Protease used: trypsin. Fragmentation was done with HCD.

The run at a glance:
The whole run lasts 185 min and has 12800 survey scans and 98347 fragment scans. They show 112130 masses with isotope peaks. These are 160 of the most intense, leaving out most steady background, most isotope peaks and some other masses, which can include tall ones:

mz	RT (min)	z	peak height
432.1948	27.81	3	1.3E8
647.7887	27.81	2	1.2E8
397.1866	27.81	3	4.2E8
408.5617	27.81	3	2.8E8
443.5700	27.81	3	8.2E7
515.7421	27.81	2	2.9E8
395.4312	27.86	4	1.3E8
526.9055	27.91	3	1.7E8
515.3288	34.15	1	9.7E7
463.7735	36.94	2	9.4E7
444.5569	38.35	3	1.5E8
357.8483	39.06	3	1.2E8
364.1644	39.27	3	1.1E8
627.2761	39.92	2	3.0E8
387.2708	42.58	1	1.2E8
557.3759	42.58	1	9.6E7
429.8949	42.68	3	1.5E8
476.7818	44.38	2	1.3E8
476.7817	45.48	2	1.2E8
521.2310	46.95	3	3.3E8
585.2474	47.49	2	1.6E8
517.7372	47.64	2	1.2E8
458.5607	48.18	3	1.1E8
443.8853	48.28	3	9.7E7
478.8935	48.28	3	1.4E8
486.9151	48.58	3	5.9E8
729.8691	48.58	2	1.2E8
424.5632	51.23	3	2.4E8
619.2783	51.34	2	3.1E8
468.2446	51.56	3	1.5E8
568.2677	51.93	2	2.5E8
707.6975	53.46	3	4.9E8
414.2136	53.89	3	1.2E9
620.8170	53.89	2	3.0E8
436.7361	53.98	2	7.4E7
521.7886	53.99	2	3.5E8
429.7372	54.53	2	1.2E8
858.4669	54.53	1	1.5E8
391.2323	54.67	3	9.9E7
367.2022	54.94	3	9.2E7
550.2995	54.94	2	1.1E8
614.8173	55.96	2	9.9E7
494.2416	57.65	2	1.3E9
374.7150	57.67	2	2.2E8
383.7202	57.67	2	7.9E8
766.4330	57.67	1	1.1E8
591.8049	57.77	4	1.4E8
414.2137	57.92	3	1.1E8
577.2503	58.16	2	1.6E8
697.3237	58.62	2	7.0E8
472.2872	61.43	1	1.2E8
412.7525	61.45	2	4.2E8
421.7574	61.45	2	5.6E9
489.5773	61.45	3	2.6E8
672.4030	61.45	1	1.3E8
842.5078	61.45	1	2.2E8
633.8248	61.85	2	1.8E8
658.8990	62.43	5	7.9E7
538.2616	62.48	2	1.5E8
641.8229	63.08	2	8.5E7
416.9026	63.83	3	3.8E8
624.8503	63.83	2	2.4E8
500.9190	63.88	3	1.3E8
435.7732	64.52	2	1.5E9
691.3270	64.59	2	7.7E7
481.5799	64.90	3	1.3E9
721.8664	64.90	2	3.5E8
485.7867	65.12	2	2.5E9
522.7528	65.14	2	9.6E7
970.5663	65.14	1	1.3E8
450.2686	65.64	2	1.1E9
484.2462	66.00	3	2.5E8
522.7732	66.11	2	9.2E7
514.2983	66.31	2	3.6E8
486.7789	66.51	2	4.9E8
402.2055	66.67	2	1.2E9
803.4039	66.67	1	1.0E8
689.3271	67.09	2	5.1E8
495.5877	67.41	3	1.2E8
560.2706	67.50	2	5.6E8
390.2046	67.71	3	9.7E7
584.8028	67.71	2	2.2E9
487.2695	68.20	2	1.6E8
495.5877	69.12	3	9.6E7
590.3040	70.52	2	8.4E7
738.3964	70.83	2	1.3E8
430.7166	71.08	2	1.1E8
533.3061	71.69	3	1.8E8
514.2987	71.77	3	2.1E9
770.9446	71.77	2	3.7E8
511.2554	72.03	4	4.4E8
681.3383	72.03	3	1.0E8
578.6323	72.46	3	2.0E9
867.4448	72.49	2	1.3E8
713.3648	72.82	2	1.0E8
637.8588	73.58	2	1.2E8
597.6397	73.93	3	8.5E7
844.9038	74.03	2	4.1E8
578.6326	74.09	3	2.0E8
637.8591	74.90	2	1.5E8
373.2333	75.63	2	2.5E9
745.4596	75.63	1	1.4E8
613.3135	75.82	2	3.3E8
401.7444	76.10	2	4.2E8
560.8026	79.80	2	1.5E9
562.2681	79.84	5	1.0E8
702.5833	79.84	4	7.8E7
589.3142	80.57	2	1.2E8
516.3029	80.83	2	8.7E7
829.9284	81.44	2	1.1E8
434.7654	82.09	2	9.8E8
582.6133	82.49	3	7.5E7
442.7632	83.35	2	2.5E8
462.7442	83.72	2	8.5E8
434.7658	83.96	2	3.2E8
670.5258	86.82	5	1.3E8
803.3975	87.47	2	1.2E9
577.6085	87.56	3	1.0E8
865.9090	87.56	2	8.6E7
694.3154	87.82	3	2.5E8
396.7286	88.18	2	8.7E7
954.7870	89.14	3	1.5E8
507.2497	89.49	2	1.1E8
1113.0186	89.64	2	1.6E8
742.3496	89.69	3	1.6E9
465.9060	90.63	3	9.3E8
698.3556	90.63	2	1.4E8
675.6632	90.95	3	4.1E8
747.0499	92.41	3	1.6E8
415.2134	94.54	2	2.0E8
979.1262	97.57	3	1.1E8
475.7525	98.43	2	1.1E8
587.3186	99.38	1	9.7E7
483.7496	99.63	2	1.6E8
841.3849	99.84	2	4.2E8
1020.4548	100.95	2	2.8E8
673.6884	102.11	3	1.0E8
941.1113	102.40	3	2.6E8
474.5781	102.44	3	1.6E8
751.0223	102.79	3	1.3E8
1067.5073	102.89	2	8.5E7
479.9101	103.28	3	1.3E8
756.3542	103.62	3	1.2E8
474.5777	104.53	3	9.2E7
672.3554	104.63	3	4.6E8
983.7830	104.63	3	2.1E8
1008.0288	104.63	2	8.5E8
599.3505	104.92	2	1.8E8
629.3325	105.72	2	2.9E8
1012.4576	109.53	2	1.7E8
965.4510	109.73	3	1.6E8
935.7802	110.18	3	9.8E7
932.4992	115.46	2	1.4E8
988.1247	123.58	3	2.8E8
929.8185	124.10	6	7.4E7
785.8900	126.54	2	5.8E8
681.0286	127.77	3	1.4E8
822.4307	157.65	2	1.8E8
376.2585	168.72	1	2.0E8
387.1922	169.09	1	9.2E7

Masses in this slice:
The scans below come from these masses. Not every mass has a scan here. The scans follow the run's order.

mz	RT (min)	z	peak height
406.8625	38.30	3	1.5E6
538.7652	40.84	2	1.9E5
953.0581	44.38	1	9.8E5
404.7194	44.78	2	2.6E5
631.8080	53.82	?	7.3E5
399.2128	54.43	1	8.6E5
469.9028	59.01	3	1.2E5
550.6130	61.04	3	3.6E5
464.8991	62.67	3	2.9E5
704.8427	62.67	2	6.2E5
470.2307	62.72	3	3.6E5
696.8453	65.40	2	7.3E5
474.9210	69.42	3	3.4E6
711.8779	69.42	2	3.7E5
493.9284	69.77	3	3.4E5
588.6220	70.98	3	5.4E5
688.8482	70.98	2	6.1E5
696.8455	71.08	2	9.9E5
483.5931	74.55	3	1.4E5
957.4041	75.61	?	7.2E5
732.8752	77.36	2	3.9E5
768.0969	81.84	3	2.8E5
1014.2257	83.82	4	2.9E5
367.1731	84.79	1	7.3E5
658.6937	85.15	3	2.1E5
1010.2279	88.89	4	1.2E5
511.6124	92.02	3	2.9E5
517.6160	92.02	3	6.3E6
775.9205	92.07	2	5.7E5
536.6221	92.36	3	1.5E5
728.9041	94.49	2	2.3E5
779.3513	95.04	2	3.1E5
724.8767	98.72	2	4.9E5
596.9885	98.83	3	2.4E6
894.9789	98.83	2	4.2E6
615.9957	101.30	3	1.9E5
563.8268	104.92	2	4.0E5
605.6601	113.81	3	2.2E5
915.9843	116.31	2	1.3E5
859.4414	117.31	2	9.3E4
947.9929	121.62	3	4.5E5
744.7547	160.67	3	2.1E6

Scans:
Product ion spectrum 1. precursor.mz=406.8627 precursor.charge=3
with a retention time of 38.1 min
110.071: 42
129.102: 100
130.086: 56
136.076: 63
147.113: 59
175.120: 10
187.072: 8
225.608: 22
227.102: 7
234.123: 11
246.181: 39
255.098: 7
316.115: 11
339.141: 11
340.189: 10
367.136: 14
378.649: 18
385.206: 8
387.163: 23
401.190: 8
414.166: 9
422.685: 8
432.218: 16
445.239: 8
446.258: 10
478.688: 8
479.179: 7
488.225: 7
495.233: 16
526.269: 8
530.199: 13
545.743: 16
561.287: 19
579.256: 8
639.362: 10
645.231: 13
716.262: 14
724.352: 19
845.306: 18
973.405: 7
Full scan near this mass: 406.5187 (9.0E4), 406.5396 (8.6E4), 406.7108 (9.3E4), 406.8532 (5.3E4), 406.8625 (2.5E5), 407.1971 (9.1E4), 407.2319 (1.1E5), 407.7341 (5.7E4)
Peak identities:
- y1-H2O, 129.102
- y1-NH3, 130.086
- y1, 147.113
- y2, 246.181
- y4, 446.258
- y9^2, 495.233
Proposed peptides:
  ASAM(ox)PDSPAEVK	60%

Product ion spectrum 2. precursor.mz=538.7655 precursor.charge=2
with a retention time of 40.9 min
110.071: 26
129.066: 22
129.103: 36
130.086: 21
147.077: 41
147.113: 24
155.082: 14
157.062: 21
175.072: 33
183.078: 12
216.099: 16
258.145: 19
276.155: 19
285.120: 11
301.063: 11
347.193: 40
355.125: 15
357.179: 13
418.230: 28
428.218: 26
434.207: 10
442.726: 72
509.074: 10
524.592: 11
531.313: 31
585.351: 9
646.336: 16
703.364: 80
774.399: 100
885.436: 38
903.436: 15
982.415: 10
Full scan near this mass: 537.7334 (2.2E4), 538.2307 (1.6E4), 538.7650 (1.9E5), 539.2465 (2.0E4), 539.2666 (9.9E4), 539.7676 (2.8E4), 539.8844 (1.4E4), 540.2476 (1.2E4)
Peak identities:
- int(AG), 129.066
- y1-H2O, 129.103
- y1-NH3, 130.086
- a2, 147.077
- y1, 147.113
- b2-H2O, 157.062
- b2, 175.072
- int(SQ), 216.099
- y2-H2O, 258.145
- y2, 276.155
- b3-H2O, 285.120
- y3, 347.193
- int(AGDI), 357.179
- y4, 418.230
- y9-H2O^2, 442.726
- y5, 531.313
- y6, 646.336
- y7, 703.364
- y8, 774.399
- y9-NH3, 885.436
Proposed peptides:
  SSQAGDIAAEK	99%

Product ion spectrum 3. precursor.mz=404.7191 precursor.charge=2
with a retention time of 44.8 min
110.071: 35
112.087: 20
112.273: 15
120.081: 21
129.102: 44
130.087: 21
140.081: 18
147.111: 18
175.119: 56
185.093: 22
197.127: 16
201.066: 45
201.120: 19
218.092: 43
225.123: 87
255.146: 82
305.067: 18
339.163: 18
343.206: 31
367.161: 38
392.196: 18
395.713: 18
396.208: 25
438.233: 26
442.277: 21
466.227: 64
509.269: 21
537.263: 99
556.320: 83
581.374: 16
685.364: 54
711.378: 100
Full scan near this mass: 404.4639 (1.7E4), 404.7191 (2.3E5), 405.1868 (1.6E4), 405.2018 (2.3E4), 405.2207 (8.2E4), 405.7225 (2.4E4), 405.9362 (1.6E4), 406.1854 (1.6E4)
Peak identities:
- imm. R-NH3, 112.087
- y1, 175.119
- a2, 225.123
- y2-NH3, 255.146
- a3, 339.163
- y3, 343.206
- b3, 367.161
- p-H2O^2, 395.713
- p-NH3^2, 396.208
- a4, 438.233
- y4, 442.277
- b4, 466.227
- a5, 509.269
- b5, 537.263
- y5, 556.320
- y6, 685.364
Proposed peptides:
  (+26)-PENVAPR	90%

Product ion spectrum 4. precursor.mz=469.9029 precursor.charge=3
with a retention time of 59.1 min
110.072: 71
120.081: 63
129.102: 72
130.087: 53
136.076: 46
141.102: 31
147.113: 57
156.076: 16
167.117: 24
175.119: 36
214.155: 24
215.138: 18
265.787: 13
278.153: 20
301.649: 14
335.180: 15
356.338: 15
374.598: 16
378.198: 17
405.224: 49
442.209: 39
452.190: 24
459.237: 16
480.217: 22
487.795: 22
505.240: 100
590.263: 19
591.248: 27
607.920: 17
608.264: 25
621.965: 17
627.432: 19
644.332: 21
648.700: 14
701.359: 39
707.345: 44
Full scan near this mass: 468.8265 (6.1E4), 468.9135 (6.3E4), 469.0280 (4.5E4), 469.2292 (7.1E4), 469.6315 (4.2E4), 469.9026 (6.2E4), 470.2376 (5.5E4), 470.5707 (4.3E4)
Peak identities:
- imm. F, 120.081
- y1-H2O, 129.102
- y1-NH3, 130.087
- y1, 147.113
- y2, 278.153
- b5^2, 301.649
- y4, 480.217
- b4, 505.240
- y5-H2O, 590.263
- y5-NH3, 591.248
- y5, 608.264
- b6, 701.359
- y6, 707.345
Proposed peptides:
  KFNDPVVQSDMK	65%
  (cam)-KFGDPVVQSDMK	15%

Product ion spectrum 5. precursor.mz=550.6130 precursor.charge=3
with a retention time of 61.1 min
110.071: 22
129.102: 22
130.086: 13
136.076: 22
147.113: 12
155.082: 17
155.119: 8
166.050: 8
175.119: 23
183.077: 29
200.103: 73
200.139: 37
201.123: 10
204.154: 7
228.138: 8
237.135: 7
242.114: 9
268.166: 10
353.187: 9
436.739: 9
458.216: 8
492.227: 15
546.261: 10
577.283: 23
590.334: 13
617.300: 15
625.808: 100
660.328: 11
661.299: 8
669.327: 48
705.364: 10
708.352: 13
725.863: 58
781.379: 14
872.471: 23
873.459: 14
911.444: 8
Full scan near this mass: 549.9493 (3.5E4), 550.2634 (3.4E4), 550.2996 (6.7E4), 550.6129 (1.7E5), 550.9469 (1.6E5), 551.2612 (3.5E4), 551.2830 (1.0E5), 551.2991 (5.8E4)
Peak identities:
- imm. Y, 136.076
- int(PG), 155.082
- y1, 175.119
- b2-NH3, 183.077
- b2, 200.103
- int(LS), 201.123
- int(SPG), 242.114
- int(PGI), 268.166
- y6^2, 353.187
- y8^2, 492.227
- y10^2, 577.283
- y5, 590.334
- y11-NH3^2, 617.300
- y11^2, 625.808
- y12-H2O^2, 660.328
- y12^2, 669.327
- y6, 705.364
- y13^2, 725.863
- y14-NH3^2, 781.379
Proposed peptides:
  AQLSPGIYDDTSARR	99%

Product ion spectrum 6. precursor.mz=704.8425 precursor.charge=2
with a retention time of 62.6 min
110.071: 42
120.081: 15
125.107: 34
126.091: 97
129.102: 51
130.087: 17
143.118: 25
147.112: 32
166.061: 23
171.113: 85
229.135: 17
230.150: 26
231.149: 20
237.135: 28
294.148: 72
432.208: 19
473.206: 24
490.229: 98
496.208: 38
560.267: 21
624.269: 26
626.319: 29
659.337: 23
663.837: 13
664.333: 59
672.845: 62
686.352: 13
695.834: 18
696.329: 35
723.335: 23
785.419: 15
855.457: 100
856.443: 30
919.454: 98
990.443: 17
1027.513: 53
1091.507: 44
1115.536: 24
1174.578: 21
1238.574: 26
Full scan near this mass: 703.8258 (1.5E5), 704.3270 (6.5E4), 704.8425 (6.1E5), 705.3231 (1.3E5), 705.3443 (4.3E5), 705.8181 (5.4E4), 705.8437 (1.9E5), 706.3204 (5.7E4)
Peak identities:
- imm. F, 120.081
- y1-H2O, 129.102
- y1-NH3, 130.087
- a1, 143.118
- y1, 147.112
- b1, 171.113
- y2-CH4SO, 230.150
- y2, 294.148
- y4-CH4SO, 432.208
- b4-NH3, 473.206
- b4, 490.229
- y4, 496.208
- y5-CH4SO, 560.267
- y5, 624.269
- int(PVVQSD), 626.319
- y6-CH4SO, 659.337
- p-CH4SO^2, 672.845
- b6, 686.352
- p-H2O^2, 695.834
- p-NH3^2, 696.329
- y6, 723.335
- b7, 785.419
- y8-CH4SO, 855.457
- y8, 919.454
- y10, 1091.507
- b10, 1115.536
- y11-CH4SO, 1174.578
- y11, 1238.574
Proposed peptides:
  (ac)-KFGDPVVQSDM(ox)K	90%

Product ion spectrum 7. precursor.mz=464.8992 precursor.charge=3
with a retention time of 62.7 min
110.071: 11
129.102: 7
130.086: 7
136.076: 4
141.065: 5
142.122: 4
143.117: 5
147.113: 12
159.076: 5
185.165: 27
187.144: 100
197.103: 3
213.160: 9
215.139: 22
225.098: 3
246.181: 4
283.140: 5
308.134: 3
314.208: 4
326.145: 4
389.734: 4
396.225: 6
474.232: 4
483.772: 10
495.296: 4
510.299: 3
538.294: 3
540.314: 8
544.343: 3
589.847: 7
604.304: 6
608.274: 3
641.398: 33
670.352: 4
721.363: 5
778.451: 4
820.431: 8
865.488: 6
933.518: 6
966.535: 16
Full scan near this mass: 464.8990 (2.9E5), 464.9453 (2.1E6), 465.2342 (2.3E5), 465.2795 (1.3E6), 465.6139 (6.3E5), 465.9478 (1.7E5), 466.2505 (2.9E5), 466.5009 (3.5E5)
Peak identities: -
Proposed peptides: unassigned

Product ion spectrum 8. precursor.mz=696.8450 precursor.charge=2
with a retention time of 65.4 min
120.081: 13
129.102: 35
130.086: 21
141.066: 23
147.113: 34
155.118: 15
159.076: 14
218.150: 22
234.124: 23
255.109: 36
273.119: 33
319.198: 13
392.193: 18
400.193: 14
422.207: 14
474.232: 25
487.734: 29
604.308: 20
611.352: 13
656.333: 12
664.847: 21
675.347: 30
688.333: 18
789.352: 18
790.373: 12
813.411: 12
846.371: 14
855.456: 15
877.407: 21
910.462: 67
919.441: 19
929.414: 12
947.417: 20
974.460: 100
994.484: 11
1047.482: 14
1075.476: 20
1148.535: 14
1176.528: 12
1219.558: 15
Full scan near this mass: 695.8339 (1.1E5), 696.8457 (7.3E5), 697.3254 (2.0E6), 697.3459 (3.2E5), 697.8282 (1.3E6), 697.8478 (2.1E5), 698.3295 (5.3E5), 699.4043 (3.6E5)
Peak identities: -
Proposed peptides: not identified

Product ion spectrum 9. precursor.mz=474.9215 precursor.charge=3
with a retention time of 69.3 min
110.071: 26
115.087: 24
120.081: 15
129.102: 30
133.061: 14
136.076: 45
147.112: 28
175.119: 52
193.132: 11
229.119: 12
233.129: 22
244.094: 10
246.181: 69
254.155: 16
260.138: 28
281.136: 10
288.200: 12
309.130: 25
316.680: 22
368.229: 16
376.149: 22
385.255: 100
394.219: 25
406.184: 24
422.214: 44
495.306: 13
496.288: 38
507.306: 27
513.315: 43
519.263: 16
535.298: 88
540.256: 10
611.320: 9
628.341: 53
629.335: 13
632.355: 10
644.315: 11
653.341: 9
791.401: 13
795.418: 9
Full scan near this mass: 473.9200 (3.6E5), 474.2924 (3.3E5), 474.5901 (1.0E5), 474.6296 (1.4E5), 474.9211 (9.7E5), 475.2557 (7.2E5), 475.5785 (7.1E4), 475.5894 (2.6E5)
Peak identities:
- imm. H, 110.071
- imm. Y, 136.076
- y1, 175.119
- y3^2, 193.132
- int(DQ), 244.094
- a4, 281.136
- y2, 288.200
- b4, 309.130
- b7^2, 316.680
- y3-NH3, 368.229
- int(PYD), 376.149
- y3, 385.255
- a5, 394.219
- b5, 422.214
- y4-H2O, 495.306
- y4-NH3, 496.288
- a6, 507.306
- y4, 513.315
- b6, 535.298
- y5-NH3, 611.320
- y5, 628.341
- b7, 632.355
- y6, 791.401
- b8, 795.418
Proposed peptides:
  GGGHILPYDQPLR	99%

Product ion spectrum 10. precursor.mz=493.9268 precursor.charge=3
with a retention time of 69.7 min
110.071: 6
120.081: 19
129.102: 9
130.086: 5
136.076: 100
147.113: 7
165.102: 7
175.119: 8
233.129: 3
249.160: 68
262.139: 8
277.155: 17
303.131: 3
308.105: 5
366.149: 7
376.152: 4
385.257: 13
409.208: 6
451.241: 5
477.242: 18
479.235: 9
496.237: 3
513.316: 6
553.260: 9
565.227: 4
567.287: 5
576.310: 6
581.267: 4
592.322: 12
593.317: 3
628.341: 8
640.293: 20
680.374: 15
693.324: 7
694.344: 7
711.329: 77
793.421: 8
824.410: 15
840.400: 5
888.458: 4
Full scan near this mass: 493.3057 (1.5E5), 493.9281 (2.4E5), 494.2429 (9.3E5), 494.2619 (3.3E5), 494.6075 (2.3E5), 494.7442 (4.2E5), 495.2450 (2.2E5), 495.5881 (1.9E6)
Peak identities:
- imm. H, 110.071
- imm. Y, 136.076
- y1, 175.119
- b4, 366.149
- int(PYD), 376.152
- y3, 385.257
- a5, 451.241
- b5, 479.235
- y4, 513.316
- b6, 592.322
- y5, 628.341
- y7, 888.458
Proposed peptides:
  (cam)-GGGHILPYDQPLR	50%
  GGGH(cam)ILPYDQPLR	20%
The peaks do not settle the modification site.

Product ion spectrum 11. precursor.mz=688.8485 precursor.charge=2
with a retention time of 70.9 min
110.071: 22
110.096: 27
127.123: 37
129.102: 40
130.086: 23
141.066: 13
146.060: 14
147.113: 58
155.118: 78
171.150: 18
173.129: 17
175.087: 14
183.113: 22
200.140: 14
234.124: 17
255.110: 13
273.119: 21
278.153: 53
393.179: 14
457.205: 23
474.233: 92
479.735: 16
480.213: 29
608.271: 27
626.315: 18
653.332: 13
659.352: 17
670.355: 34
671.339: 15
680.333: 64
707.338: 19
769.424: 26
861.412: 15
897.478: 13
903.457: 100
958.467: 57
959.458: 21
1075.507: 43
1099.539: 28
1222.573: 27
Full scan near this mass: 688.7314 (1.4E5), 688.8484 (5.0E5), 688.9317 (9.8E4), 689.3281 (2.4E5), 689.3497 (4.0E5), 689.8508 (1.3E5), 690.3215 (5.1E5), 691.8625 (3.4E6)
Peak identities:
- a1, 127.123
- y1-H2O, 129.102
- y1-NH3, 130.086
- y1, 147.113
- b1, 155.118
- y2, 278.153
- y3, 393.179
- b4-NH3, 457.205
- b4, 474.233
- y4, 480.213
- y5, 608.271
- int(PVVQSD), 626.315
- b6-NH3, 653.332
- b6, 670.355
- p-NH3^2, 680.333
- y6, 707.338
- b7, 769.424
- b8, 897.478
- y8, 903.457
- y10, 1075.507
- b10, 1099.539
- y11, 1222.573
Proposed peptides:
  (+26)-KFGDPVVQSDMK	90%

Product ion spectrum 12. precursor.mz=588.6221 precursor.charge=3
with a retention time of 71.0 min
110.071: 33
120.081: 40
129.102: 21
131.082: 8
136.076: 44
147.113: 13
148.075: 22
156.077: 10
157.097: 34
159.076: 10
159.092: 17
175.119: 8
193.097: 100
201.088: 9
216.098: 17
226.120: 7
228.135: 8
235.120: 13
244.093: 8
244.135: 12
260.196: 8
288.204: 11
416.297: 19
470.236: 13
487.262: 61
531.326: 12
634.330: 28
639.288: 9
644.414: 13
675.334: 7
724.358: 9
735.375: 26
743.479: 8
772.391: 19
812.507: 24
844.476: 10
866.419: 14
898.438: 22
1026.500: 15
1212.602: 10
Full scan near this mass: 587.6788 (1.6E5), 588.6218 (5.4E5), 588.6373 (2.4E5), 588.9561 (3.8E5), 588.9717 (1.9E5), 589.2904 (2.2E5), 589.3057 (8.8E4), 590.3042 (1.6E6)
Peak identities:
- imm. H, 110.071
- imm. F, 120.081
- imm. Y, 136.076
- y1, 175.119
- a1, 193.097
- int(NT), 216.098
- int(VQ), 228.135
- int(PH), 235.120
- y4^2, 244.135
- y4-NH3, 470.236
- y4, 487.262
- y5, 634.330
- b5, 639.288
- y11^2, 675.334
- y6, 735.375
- y13^2, 772.391
- b7, 866.419
- y7, 898.438
- y8, 1026.500
- y10, 1212.602
Proposed peptides:
  (cam)-YPPHSVQYTFPNTR	85%

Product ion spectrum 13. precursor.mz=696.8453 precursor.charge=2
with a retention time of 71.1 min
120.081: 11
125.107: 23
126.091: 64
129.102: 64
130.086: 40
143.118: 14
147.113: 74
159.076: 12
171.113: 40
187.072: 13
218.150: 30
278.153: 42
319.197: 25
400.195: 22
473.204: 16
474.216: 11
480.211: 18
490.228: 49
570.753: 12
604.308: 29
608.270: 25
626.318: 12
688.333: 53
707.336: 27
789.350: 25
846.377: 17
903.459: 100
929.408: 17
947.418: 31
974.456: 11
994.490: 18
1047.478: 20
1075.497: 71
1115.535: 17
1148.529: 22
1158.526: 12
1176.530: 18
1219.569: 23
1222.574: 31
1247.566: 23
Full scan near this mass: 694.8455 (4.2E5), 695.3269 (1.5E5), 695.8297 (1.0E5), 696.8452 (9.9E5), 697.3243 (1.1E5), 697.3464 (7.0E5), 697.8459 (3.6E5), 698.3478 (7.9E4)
Relative to scan 6, this peptide measures about 15.99 Da lighter. Shared peaks include scan 6's b1, b4, b10 and y1. Moved by the same mass: scan 6's y2 to 278.153, y4 to 480.211, y5 to 608.270, y6 to 707.336, y8 to 903.459.
Peak identities:
- imm. F, 120.081
- y1-H2O, 129.102
- y1-NH3, 130.086
- a1, 143.118
- y1, 147.113
- b1, 171.113
- y2, 278.153
- b4-NH3, 473.204
- y4, 480.211
- b4, 490.228
- y5, 608.270
- p-NH3^2, 688.333
- y6, 707.336
- y8, 903.459
- y10, 1075.497
- b10, 1115.535
- y11, 1222.574
Proposed peptides:
  (ac)-KFGDPVVQSDMK	90%

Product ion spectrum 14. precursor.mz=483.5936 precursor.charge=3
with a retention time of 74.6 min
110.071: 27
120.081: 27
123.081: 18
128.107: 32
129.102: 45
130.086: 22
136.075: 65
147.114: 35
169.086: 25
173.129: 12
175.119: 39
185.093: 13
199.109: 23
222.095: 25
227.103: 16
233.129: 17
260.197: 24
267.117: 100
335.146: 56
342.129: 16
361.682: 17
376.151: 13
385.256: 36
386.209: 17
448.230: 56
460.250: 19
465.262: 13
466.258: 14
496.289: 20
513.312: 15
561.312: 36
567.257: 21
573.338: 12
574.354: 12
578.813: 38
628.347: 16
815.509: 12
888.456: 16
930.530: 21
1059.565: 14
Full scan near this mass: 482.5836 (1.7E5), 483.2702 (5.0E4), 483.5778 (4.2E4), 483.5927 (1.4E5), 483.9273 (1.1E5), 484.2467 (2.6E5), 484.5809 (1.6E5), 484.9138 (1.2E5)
Compared with scan 9, the neutral mass is about 26.02 Da heavier. Shared peaks include scan 9's y1, y3, y4 and y5. Moved by the same mass: that scan's b4 to 335.146, b5 to 448.230, b6 to 561.312.
Peak identities:
- imm. H, 110.071
- imm. Y, 136.075
- y1, 175.119
- b4, 335.146
- int(PYD), 376.151
- y3, 385.256
- b5, 448.230
- y4-NH3, 496.289
- y4, 513.312
- b6, 561.312
- y5, 628.347
- y7, 888.456
Proposed peptides:
  (+26)-GGGHILPYDQPLR	85%

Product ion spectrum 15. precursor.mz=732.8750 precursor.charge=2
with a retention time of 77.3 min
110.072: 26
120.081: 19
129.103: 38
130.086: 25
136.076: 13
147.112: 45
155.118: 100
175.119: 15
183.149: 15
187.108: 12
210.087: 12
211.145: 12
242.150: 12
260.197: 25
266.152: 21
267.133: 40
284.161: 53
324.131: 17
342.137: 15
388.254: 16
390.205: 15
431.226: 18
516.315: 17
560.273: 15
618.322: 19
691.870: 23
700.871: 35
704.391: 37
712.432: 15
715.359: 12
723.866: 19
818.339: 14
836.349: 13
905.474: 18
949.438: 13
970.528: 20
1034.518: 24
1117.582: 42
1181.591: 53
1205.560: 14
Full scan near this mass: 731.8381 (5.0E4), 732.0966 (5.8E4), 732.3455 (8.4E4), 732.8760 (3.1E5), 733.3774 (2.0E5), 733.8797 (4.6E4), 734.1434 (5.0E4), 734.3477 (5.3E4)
Peak identities:
- imm. F, 120.081
- y1-H2O, 129.103
- y1-NH3, 130.086
- y1, 147.112
- int(IQ), 242.150
- y2, 260.197
- b2-H2O, 266.152
- b2-NH3, 267.133
- b2, 284.161
- y3, 388.254
- b3, 431.226
- y4, 516.315
- b4, 560.273
- p-CH4SO^2, 700.871
- y6-CH4SO, 712.432
- p-H2O^2, 723.866
- b6-H2O, 818.339
- b6, 836.349
- y7, 905.474
- b7, 949.438
- y8, 1034.518
- y9-CH4SO, 1117.582
- y9, 1181.591
- b9, 1205.560
Proposed peptides:
  (+26)-EKFEEM(ox)IQQIK	90%

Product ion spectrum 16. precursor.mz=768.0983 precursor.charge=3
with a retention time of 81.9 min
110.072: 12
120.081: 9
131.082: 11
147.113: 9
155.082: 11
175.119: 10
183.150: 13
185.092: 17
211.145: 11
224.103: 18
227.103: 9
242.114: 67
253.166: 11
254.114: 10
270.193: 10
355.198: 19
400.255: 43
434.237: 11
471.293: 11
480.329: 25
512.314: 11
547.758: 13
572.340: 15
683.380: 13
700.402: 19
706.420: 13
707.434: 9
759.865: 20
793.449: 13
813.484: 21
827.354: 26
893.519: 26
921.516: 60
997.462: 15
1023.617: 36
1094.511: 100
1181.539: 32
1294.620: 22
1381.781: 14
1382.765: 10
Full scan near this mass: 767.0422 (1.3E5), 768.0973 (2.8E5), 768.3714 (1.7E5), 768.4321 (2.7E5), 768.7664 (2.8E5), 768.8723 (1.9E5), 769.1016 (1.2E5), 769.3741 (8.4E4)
Peak identities:
- y1, 147.113
- int(PG), 155.082
- b3-H2O^2, 175.119
- int(PL-CO), 183.150
- int(PS), 185.092
- int(PL), 211.145
- int(PE), 227.103
- b2-NH3, 253.166
- b2, 270.193
- y4, 400.255
- y5, 471.293
- b4, 480.329
- y10^2, 512.314
- y6, 572.340
- y7-NH3, 683.380
- y7, 700.402
- b6, 706.420
- y8, 813.484
- a8, 893.519
- b8, 921.516
- y10, 1023.617
- y14, 1381.781
Proposed peptides:
  LRPLPESQPSSSPLLQTAPGVK	99%

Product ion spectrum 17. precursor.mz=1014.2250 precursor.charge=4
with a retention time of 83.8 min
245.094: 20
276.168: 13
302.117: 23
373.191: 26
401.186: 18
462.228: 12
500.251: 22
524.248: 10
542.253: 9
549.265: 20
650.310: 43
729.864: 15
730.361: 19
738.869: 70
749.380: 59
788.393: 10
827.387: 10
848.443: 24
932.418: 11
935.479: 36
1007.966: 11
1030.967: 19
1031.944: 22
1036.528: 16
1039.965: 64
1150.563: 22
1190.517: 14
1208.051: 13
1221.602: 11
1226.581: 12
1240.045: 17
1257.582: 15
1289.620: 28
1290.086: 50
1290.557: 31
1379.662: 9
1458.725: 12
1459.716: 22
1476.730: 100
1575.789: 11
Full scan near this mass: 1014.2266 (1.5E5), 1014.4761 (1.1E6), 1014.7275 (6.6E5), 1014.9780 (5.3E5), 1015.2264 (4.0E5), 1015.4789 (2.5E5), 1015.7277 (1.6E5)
Peak identities:
- int(PM(ox)), 245.094
- y2, 276.168
- int(PM(ox)G), 302.117
- b4, 373.191
- int(PM(ox)GV), 401.186
- y4, 462.228
- int(PM(ox)GVV), 500.251
- b10-NH3^2, 524.248
- int(PGTANT), 542.253
- y5, 549.265
- y6, 650.310
- y15-H2O^2, 729.864
- y15-NH3^2, 730.361
- y15^2, 738.869
- y7, 749.380
- y16^2, 788.393
- y8, 848.443
- b17^2, 932.418
- y9, 935.479
- b19-H2O^2, 1030.967
- y10, 1036.528
- b19^2, 1039.965
- y11, 1150.563
- b22^2, 1190.517
- y12, 1221.602
- b23^2, 1240.045
- b12-H2O, 1290.557
- y14, 1379.662
- y15-H2O, 1458.725
- y15-NH3, 1459.716
- y15, 1476.730
- y16, 1575.789
Proposed peptides:
  ALMGSFDDKVEDHGVVM(diox)SQPM(ox)GVVPGTANTSVVTSGETR	25%
  ALM(diox)GSFDDKVEDHGVVMSQPM(ox)GVVPGTANTSVVTSGETR	5%
The peaks do not settle the modification site.

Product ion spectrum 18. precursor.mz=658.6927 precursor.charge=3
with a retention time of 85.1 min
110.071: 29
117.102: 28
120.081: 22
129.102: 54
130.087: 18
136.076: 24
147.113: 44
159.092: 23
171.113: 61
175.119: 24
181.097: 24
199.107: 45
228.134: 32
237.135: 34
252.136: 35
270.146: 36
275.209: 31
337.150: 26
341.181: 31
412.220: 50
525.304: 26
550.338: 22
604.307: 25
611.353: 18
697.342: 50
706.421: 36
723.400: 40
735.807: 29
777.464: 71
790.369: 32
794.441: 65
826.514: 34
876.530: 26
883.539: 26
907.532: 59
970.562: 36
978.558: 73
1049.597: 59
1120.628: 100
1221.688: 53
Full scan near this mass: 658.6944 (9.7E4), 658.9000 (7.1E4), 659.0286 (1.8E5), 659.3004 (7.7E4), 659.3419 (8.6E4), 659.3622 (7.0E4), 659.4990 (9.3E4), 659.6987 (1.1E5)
Peak identities: -
Proposed peptides: no peptide assigned

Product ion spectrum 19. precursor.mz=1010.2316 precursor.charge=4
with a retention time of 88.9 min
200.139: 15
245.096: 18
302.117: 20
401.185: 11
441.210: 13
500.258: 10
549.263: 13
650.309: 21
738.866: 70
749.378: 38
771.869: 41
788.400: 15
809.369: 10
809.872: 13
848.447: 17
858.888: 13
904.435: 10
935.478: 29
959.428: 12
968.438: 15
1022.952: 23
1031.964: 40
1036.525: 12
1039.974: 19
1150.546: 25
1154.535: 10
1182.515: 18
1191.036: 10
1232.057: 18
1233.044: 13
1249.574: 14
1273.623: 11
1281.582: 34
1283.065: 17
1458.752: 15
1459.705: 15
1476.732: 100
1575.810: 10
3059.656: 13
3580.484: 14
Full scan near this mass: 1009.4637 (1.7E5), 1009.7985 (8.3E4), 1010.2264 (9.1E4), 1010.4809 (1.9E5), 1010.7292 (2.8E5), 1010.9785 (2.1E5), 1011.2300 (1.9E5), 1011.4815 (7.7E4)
Peak identities:
- int(PM(ox)), 245.096
- int(PM(ox)G), 302.117
- int(PM(ox)GV), 401.185
- int(PGTAN), 441.210
- y5, 549.263
- y6, 650.309
- y15^2, 738.866
- y7, 749.378
- y16^2, 788.400
- b15^2, 809.369
- b15^2+i, 809.872
- y8, 848.447
- b16^2, 858.888
- y9, 935.478
- b18-NH3^2, 959.428
- b19-H2O^2, 1022.952
- b19^2, 1031.964
- y10, 1036.525
- b22^2, 1182.515
- b23^2, 1232.057
- b24^2, 1281.582
- y15-NH3, 1459.705
- y15, 1476.732
- y16, 1575.810
Proposed peptides:
  ALM(ox)GSFDDKVEDHGVVMSQPM(ox)GVVPGTANTSVVTSGETR	75%
  ALM(ox)GSFDDKVEDHGVVM(ox)SQPMGVVPGTANTSVVTSGETR	10%
The peaks do not settle the modification site.

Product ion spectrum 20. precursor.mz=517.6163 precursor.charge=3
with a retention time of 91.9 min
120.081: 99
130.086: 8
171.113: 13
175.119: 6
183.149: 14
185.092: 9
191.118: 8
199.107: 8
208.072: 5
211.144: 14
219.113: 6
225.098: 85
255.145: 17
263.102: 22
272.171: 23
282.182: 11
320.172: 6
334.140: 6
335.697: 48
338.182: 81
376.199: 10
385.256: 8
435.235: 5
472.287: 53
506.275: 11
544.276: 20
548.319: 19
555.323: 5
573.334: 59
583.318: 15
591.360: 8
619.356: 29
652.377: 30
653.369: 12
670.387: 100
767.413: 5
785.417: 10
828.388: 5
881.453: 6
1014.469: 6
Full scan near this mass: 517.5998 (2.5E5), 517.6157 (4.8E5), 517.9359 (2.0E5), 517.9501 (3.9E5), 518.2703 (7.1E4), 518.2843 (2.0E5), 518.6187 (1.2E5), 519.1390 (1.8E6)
Peak identities:
- imm. F, 120.081
- int(PT-CO), 171.113
- y1, 175.119
- int(IP-CO), 183.149
- int(AF-CO), 191.118
- int(PT), 199.107
- int(IP), 211.144
- int(AF), 219.113
- b2, 225.098
- y2-NH3, 255.145
- int(FD), 263.102
- y2, 272.171
- int(PLA), 282.182
- b3-H2O, 320.172
- int(AFD), 334.140
- y6^2, 335.697
- b3, 338.182
- y3, 385.256
- b4, 435.235
- y4, 472.287
- int(PLAFD), 544.276
- b5, 548.319
- y5-H2O, 555.323
- y5, 573.334
- a6, 591.360
- b6, 619.356
- y6-H2O, 652.377
- y6, 670.387
- y7, 785.417
- b8, 881.453
Proposed peptides:
  SHIPLAFDPTSIPR	99%

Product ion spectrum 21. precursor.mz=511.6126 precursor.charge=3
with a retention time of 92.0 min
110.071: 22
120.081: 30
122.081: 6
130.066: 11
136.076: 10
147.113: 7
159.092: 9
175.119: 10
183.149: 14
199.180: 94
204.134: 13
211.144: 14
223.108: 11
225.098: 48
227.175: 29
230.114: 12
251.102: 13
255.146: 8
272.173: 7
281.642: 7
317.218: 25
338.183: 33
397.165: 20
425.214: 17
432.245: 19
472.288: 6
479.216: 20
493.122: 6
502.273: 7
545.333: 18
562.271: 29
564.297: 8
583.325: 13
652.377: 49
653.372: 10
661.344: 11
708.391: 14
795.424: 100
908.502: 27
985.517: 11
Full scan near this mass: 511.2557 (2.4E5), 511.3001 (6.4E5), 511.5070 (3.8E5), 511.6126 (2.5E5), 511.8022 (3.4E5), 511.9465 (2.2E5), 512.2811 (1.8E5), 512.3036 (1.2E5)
Compared with scan 20, the neutral mass is about 18.01 Da lighter. The peaks in common include that scan's b2, b3, y1, y2 and y4. Moved by the same mass: scan 20's y6 to 652.377.
Peak identities:
- imm. H, 110.071
- imm. F, 120.081
- y1, 175.119
- b2, 225.098
- y2-NH3, 255.146
- y2, 272.173
- b3, 338.183
- y4, 472.288
- y6, 652.377
- y9, 985.517
Proposed peptides:
  SHIPLAFDPT(-h2o)SIPR	85%

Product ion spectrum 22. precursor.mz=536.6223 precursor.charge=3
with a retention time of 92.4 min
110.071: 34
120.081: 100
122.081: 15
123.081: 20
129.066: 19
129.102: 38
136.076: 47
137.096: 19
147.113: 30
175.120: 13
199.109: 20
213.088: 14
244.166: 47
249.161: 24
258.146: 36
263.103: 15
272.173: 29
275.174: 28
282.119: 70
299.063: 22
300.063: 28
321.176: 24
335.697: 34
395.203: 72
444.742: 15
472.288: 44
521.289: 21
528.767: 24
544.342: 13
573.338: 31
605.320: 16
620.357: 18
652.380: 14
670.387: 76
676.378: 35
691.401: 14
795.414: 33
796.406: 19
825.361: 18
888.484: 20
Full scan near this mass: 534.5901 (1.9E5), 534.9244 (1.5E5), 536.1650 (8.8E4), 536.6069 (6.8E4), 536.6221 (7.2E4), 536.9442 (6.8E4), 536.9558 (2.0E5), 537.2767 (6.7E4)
Against scan 20, the neutral mass is about 57.02 Da heavier. Shared peaks include scan 20's y1, y2, y4, y5, y6 and y6^2. Moved by the same mass: that scan's b2 to 282.119, b3 to 395.203, b6 to 676.378.
Peak identities:
- imm. H, 110.071
- imm. F, 120.081
- y1, 175.120
- int(PT), 199.109
- int(DP), 213.088
- int(FD), 263.103
- y2, 272.173
- b2, 282.119
- y6^2, 335.697
- b3, 395.203
- y4, 472.288
- y5, 573.338
- y6-H2O, 652.380
- y6, 670.387
- b6, 676.378
Proposed peptides:
  (cam)-SHIPLAFDPTSIPR	50%
  SH(cam)IPLAFDPTSIPR	20%
The peaks do not settle the modification site.

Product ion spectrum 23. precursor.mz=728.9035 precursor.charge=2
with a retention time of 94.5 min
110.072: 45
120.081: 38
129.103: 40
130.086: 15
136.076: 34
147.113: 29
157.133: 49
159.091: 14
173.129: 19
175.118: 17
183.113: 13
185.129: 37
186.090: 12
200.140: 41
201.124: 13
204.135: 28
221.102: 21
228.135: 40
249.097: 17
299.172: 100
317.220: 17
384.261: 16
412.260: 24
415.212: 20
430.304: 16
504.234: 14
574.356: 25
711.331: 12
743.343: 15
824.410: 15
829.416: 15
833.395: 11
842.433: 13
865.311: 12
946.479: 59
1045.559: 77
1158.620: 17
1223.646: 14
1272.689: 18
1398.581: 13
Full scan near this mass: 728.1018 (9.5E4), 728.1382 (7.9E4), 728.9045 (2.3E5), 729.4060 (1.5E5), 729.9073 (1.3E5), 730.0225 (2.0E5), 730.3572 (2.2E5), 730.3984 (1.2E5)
Peak identities:
- y1-H2O, 129.103
- y1-NH3, 130.086
- y1, 147.113
- a2, 157.133
- int(SL-CO), 173.129
- int(SL-H2O), 183.113
- b2, 185.129
- int(LN-CO), 200.140
- int(SL), 201.124
- y2, 204.135
- int(LN), 228.135
- b3, 299.172
- y3, 317.220
- a4, 384.261
- b4, 412.260
- y4, 430.304
- y6, 574.356
- y9, 946.479
- y10, 1045.559
- y11, 1158.620
- y12, 1272.689
Proposed peptides:
  ALNIVDQEGSLLGK	99%

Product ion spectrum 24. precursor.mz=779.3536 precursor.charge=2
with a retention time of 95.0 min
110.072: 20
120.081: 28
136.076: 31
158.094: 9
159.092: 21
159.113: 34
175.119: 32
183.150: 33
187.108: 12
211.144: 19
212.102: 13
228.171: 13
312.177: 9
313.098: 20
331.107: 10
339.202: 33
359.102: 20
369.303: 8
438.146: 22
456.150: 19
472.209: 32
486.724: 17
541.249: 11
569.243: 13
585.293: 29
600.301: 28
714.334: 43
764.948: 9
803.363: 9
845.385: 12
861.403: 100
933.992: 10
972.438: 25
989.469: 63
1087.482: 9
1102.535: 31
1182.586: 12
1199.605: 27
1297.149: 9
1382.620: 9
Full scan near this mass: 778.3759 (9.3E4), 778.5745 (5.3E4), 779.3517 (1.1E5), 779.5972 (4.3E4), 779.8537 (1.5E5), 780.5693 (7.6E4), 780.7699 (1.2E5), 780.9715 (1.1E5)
Peak identities:
- imm. H, 110.072
- imm. F, 120.081
- y1-NH3, 158.094
- y1, 175.119
- int(PL-CO), 183.150
- int(PL), 211.144
- y2, 312.177
- a3, 331.107
- int(PLQ), 339.202
- b3, 359.102
- b4-H2O, 438.146
- b4, 456.150
- y3, 472.209
- y7-NH3^2, 486.724
- b5, 569.243
- y4, 585.293
- y9^2, 600.301
- y5, 714.334
- y6, 861.403
- y7-NH3, 972.438
- y7, 989.469
- y8, 1102.535
- y9-NH3, 1182.586
- y9, 1199.605
Proposed peptides:
  C(cam)N(-nh3)TPLQFELC(cam)HR	75%

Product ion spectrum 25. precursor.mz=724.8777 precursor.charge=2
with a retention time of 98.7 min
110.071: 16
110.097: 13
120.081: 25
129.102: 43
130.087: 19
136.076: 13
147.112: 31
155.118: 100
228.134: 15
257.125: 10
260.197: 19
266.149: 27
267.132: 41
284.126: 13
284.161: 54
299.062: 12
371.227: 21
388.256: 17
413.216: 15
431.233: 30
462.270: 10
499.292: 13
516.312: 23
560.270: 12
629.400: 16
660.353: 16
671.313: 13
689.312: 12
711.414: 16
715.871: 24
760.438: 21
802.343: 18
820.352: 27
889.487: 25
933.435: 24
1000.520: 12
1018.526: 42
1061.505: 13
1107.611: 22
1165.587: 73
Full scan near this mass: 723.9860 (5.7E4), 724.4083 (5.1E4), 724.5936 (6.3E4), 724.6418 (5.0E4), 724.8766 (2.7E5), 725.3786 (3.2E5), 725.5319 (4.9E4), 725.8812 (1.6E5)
Relative to scan 15, this peptide measures about 15.99 Da lighter. Recurring here: that scan's b2, b3, b4, y1, y2, y3 and y4. Shifted by that mass: scan 15's b6 to 820.352, b7 to 933.435, y7 to 889.487, y8 to 1018.526, y9 to 1165.587.
Peak identities:
- imm. F, 120.081
- y1-H2O, 129.102
- y1-NH3, 130.087
- y1, 147.112
- int(QQ), 257.125
- y2, 260.197
- b2-H2O, 266.149
- b2-NH3, 267.132
- b2, 284.161
- y3-NH3, 371.227
- y3, 388.256
- b3-H2O, 413.216
- b3, 431.233
- y4-NH3, 499.292
- y4, 516.312
- b4, 560.270
- y5, 629.400
- b5-H2O, 671.313
- b5, 689.312
- p-H2O^2, 715.871
- y6, 760.438
- b6-H2O, 802.343
- b6, 820.352
- y7, 889.487
- b7, 933.435
- y8-H2O, 1000.520
- y8, 1018.526
- b8, 1061.505
- y9, 1165.587
Proposed peptides:
  (+26)-EKFEEMIQQIK	90%

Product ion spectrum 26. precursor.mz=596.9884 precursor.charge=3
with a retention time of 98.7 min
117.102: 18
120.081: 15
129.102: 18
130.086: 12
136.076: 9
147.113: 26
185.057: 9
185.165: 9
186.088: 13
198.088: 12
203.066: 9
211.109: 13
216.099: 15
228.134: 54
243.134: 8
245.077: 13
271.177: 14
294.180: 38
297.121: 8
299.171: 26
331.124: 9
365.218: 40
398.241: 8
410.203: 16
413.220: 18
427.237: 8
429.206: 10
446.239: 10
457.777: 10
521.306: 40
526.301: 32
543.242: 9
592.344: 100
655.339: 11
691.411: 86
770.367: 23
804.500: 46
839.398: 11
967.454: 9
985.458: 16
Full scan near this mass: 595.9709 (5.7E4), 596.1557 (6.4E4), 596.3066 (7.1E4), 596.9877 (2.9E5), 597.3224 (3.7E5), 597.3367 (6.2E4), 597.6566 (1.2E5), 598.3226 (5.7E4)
Peak identities:
- imm. F, 120.081
- y1-H2O, 129.102
- y1-NH3, 130.086
- y1, 147.113
- int(DS-H2O), 185.057
- int(QG), 186.088
- int(SQ-H2O), 198.088
- int(DS), 203.066
- b2-NH3, 211.109
- int(SQ), 216.099
- b2, 228.134
- int(LE), 243.134
- int(ED), 245.077
- y2, 294.180
- int(GGAL), 299.171
- int(DSQ), 331.124
- y3, 365.218
- y5, 521.306
- b6, 526.301
- y6, 592.344
- b7, 655.339
- y7, 691.411
- b8, 770.367
- y8, 804.500
- b9-H2O, 839.398
- b10-H2O, 967.454
- b10, 985.458
Proposed peptides:
  VQGGALEDSQLVAGVAFK	99%

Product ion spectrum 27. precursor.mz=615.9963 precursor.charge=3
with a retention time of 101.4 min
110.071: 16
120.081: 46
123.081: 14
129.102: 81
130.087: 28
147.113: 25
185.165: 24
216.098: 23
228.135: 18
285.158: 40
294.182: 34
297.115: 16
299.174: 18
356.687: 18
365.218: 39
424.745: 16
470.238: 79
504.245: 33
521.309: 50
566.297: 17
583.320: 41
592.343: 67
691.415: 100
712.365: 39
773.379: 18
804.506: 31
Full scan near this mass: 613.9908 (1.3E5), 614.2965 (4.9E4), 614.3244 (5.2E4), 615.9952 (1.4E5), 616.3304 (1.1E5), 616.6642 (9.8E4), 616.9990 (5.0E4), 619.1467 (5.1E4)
Compared with scan 26, this peptide measures about 57.02 Da heavier. Shared peaks include that scan's y1, y2, y3, y5, y6, y7 and y8. Shifted by that mass: scan 26's b2 to 285.158, b6 to 583.320, b7 to 712.365.
Peak identities:
- imm. F, 120.081
- a1, 129.102
- y1-NH3, 130.087
- y1, 147.113
- int(SQ), 216.098
- int(VAG), 228.135
- b2, 285.158
- y2, 294.182
- int(GGAL), 299.174
- y3, 365.218
- b5, 470.238
- y5, 521.309
- b6-NH3, 566.297
- b6, 583.320
- y6, 592.343
- y7, 691.415
- b7, 712.365
- y8, 804.506
Proposed peptides:
  (cam)-VQGGALEDSQLVAGVAFK	70%

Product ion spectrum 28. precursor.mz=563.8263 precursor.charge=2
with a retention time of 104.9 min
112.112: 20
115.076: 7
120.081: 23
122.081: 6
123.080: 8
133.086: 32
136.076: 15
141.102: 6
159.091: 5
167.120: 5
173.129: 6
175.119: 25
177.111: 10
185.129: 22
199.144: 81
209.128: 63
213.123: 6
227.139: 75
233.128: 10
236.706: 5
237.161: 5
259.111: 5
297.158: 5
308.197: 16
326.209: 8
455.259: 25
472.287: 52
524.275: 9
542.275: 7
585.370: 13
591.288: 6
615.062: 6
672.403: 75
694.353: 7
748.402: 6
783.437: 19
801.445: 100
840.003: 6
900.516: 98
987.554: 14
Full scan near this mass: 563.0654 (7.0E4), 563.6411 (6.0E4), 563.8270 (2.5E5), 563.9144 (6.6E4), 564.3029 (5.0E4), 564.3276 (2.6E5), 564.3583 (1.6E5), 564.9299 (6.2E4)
Peak identities:
- a1, 112.112
- y1, 175.119
- a2, 199.144
- b2-H2O, 209.128
- b2, 227.139
- b3-H2O, 308.197
- b3, 326.209
- y4, 472.287
- b5-H2O, 524.275
- b5, 542.275
- y5, 585.370
- y6, 672.403
- y7-H2O, 783.437
- y7, 801.445
- y8, 900.516
- y9, 987.554
Proposed peptides:
  (+26)-ISVESIPSLR	85%

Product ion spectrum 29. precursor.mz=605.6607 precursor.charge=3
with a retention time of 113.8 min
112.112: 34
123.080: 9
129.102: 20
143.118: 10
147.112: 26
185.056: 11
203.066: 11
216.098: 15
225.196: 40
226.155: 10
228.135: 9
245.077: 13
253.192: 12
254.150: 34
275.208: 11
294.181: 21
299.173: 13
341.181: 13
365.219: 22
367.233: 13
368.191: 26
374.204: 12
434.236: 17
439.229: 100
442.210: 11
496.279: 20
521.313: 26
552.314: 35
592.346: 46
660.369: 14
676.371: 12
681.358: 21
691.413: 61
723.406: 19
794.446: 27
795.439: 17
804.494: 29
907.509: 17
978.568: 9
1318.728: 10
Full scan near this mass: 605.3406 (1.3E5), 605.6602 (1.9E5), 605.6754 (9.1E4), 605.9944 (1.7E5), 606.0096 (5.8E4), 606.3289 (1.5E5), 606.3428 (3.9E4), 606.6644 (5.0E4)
Compared with scan 26, this peptide measures about 26.02 Da heavier. Recurring here: that scan's y1, y2, y3, y5, y6, y7 and y8. Moved by the same mass: scan 26's b2 to 254.150, b6 to 552.314, b7 to 681.358.
Peak identities:
- y1-H2O, 129.102
- y1, 147.112
- int(DS-H2O), 185.056
- int(DS), 203.066
- int(SQ), 216.098
- a2, 226.155
- int(VAG), 228.135
- int(ED), 245.077
- b2, 254.150
- y2, 294.181
- int(GGAL), 299.173
- y3, 365.219
- b4, 368.191
- b5, 439.229
- y5, 521.313
- b6, 552.314
- y6, 592.346
- b7, 681.358
- y7, 691.413
- y8, 804.494
Proposed peptides:
  (+26)-VQGGALEDSQLVAGVAFK	90%

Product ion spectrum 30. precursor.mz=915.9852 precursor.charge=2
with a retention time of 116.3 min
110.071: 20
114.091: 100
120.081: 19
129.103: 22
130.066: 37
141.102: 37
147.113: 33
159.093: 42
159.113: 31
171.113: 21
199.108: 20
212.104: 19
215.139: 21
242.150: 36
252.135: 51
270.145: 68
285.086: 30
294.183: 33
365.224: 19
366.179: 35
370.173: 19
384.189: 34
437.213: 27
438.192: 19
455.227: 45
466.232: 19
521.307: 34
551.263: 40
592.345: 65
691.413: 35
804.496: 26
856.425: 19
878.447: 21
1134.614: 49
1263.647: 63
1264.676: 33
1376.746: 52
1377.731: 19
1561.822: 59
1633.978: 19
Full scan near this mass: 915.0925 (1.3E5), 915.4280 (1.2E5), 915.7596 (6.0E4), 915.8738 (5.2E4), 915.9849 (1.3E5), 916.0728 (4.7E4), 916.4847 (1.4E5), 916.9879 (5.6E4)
Peak identities:
- a1, 114.091
- imm. F, 120.081
- y1-H2O, 129.103
- y1, 147.113
- int(VA), 171.113
- a2, 242.150
- b2-H2O, 252.135
- b2, 270.145
- y2, 294.183
- y3, 365.224
- b4-H2O, 366.179
- b4, 384.189
- b5-H2O, 437.213
- b5-NH3, 438.192
- b5, 455.227
- y5, 521.307
- y6, 592.345
- y7, 691.413
- y8, 804.496
- y11, 1134.614
- y12, 1263.647
- y13, 1376.746
- y16, 1561.822
Proposed peptides:
  (ac)-VQGGALEDSQLVAGVAFK	35%

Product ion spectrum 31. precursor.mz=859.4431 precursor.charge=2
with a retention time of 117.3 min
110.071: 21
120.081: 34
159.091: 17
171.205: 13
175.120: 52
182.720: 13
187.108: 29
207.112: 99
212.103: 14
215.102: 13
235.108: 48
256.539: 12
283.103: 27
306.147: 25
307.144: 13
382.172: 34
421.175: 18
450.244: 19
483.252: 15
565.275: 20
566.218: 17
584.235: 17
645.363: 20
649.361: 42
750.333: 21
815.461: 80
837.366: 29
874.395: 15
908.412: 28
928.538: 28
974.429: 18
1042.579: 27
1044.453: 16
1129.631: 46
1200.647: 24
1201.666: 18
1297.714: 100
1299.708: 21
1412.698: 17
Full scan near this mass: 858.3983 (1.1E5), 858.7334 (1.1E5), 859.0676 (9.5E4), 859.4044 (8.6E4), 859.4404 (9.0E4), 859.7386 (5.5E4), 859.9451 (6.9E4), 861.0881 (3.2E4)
Peak identities:
- imm. F, 120.081
- y1, 175.120
- a2, 207.112
- b2, 235.108
- b3, 306.147
- b4, 421.175
- y5, 645.363
- y12^2, 649.361
- y7, 815.461
- y8, 928.538
- y9, 1042.579
- y10, 1129.631
- y11, 1200.647
- y12, 1297.714
Proposed peptides:
  SFADPASNLGLEDIIR	99%

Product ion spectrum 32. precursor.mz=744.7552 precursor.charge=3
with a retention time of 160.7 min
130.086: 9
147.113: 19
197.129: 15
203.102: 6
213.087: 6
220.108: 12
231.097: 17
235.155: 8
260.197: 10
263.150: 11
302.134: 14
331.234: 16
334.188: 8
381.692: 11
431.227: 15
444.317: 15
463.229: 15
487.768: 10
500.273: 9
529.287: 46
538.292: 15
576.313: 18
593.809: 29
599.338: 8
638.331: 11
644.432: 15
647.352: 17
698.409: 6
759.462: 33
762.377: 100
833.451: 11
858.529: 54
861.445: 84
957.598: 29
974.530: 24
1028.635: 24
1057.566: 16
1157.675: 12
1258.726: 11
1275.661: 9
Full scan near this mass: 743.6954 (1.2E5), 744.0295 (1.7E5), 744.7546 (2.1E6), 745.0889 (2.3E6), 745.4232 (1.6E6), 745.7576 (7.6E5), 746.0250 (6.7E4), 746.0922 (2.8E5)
Peak identities:
- y1-NH3, 130.086
- y1, 147.113
- int(TE-CO), 203.102
- int(TE-H2O), 213.087
- int(TE), 231.097
- a2, 235.155
- y2, 260.197
- b2, 263.150
- int(TEA), 302.134
- y3, 331.234
- b3, 334.188
- b7^2, 381.692
- b8^2, 431.227
- y4, 444.317
- b4, 463.229
- b9^2, 487.768
- b10-H2O^2, 529.287
- b10^2, 538.292
- b5, 576.313
- b11-H2O^2, 593.809
- b12^2, 638.331
- y6, 644.432
- b6, 647.352
- y7, 759.462
- b7, 762.377
- a8, 833.451
- y8, 858.529
- b8, 861.445
- y9, 957.598
- b9, 974.530
- y10, 1028.635
- b10-H2O, 1057.566
- y11, 1157.675
- y12, 1258.726
- b12, 1275.661
Proposed peptides:
  (+26)-VHAELADVLTEAVVDSILAIK	85%

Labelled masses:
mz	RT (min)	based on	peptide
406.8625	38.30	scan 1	ASAM(ox)PDSPAEVK (uncertain)
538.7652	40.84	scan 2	SSQAGDIAAEK
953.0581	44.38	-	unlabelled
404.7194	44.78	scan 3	(+26)-PENVAPR
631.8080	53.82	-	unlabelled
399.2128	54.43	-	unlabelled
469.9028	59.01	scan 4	KFNDPVVQSDMK (uncertain)
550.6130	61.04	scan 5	AQLSPGIYDDTSARR
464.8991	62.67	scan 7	unlabelled
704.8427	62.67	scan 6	(ac)-KFGDPVVQSDM(ox)K
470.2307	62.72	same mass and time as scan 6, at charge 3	(ac)-KFGDPVVQSDM(ox)K
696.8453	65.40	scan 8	unlabelled
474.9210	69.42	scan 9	GGGHILPYDQPLR
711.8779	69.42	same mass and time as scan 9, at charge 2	GGGHILPYDQPLR
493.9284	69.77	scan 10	(cam)-GGGHILPYDQPLR (only a guess)
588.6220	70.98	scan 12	(cam)-YPPHSVQYTFPNTR
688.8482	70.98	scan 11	(+26)-KFGDPVVQSDMK
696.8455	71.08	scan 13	(ac)-KFGDPVVQSDMK
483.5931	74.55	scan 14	(+26)-GGGHILPYDQPLR
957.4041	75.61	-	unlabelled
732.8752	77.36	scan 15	(+26)-EKFEEM(ox)IQQIK
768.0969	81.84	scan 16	LRPLPESQPSSSPLLQTAPGVK
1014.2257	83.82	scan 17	ALMGSFDDKVEDHGVVM(diox)SQPM(ox)GVVPGTANTSVVTSGETR (only a guess)
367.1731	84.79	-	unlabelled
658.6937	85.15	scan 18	unlabelled
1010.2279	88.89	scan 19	ALM(ox)GSFDDKVEDHGVVMSQPM(ox)GVVPGTANTSVVTSGETR (site uncertain)
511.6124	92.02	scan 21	SHIPLAFDPT(-h2o)SIPR
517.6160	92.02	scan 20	SHIPLAFDPTSIPR
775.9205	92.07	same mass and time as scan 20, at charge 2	SHIPLAFDPTSIPR
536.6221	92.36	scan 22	(cam)-SHIPLAFDPTSIPR (uncertain)
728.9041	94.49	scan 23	ALNIVDQEGSLLGK
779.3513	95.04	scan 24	C(cam)N(-nh3)TPLQFELC(cam)HR (uncertain)
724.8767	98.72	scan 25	(+26)-EKFEEMIQQIK
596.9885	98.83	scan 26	VQGGALEDSQLVAGVAFK
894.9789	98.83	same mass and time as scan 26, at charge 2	VQGGALEDSQLVAGVAFK
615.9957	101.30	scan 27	(cam)-VQGGALEDSQLVAGVAFK (uncertain)
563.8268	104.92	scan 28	(+26)-ISVESIPSLR
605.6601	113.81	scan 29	(+26)-VQGGALEDSQLVAGVAFK
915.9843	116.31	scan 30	(ac)-VQGGALEDSQLVAGVAFK (only a guess)
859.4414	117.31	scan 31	SFADPASNLGLEDIIR
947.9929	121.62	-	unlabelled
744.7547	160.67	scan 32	(+26)-VHAELADVLTEAVVDSILAIK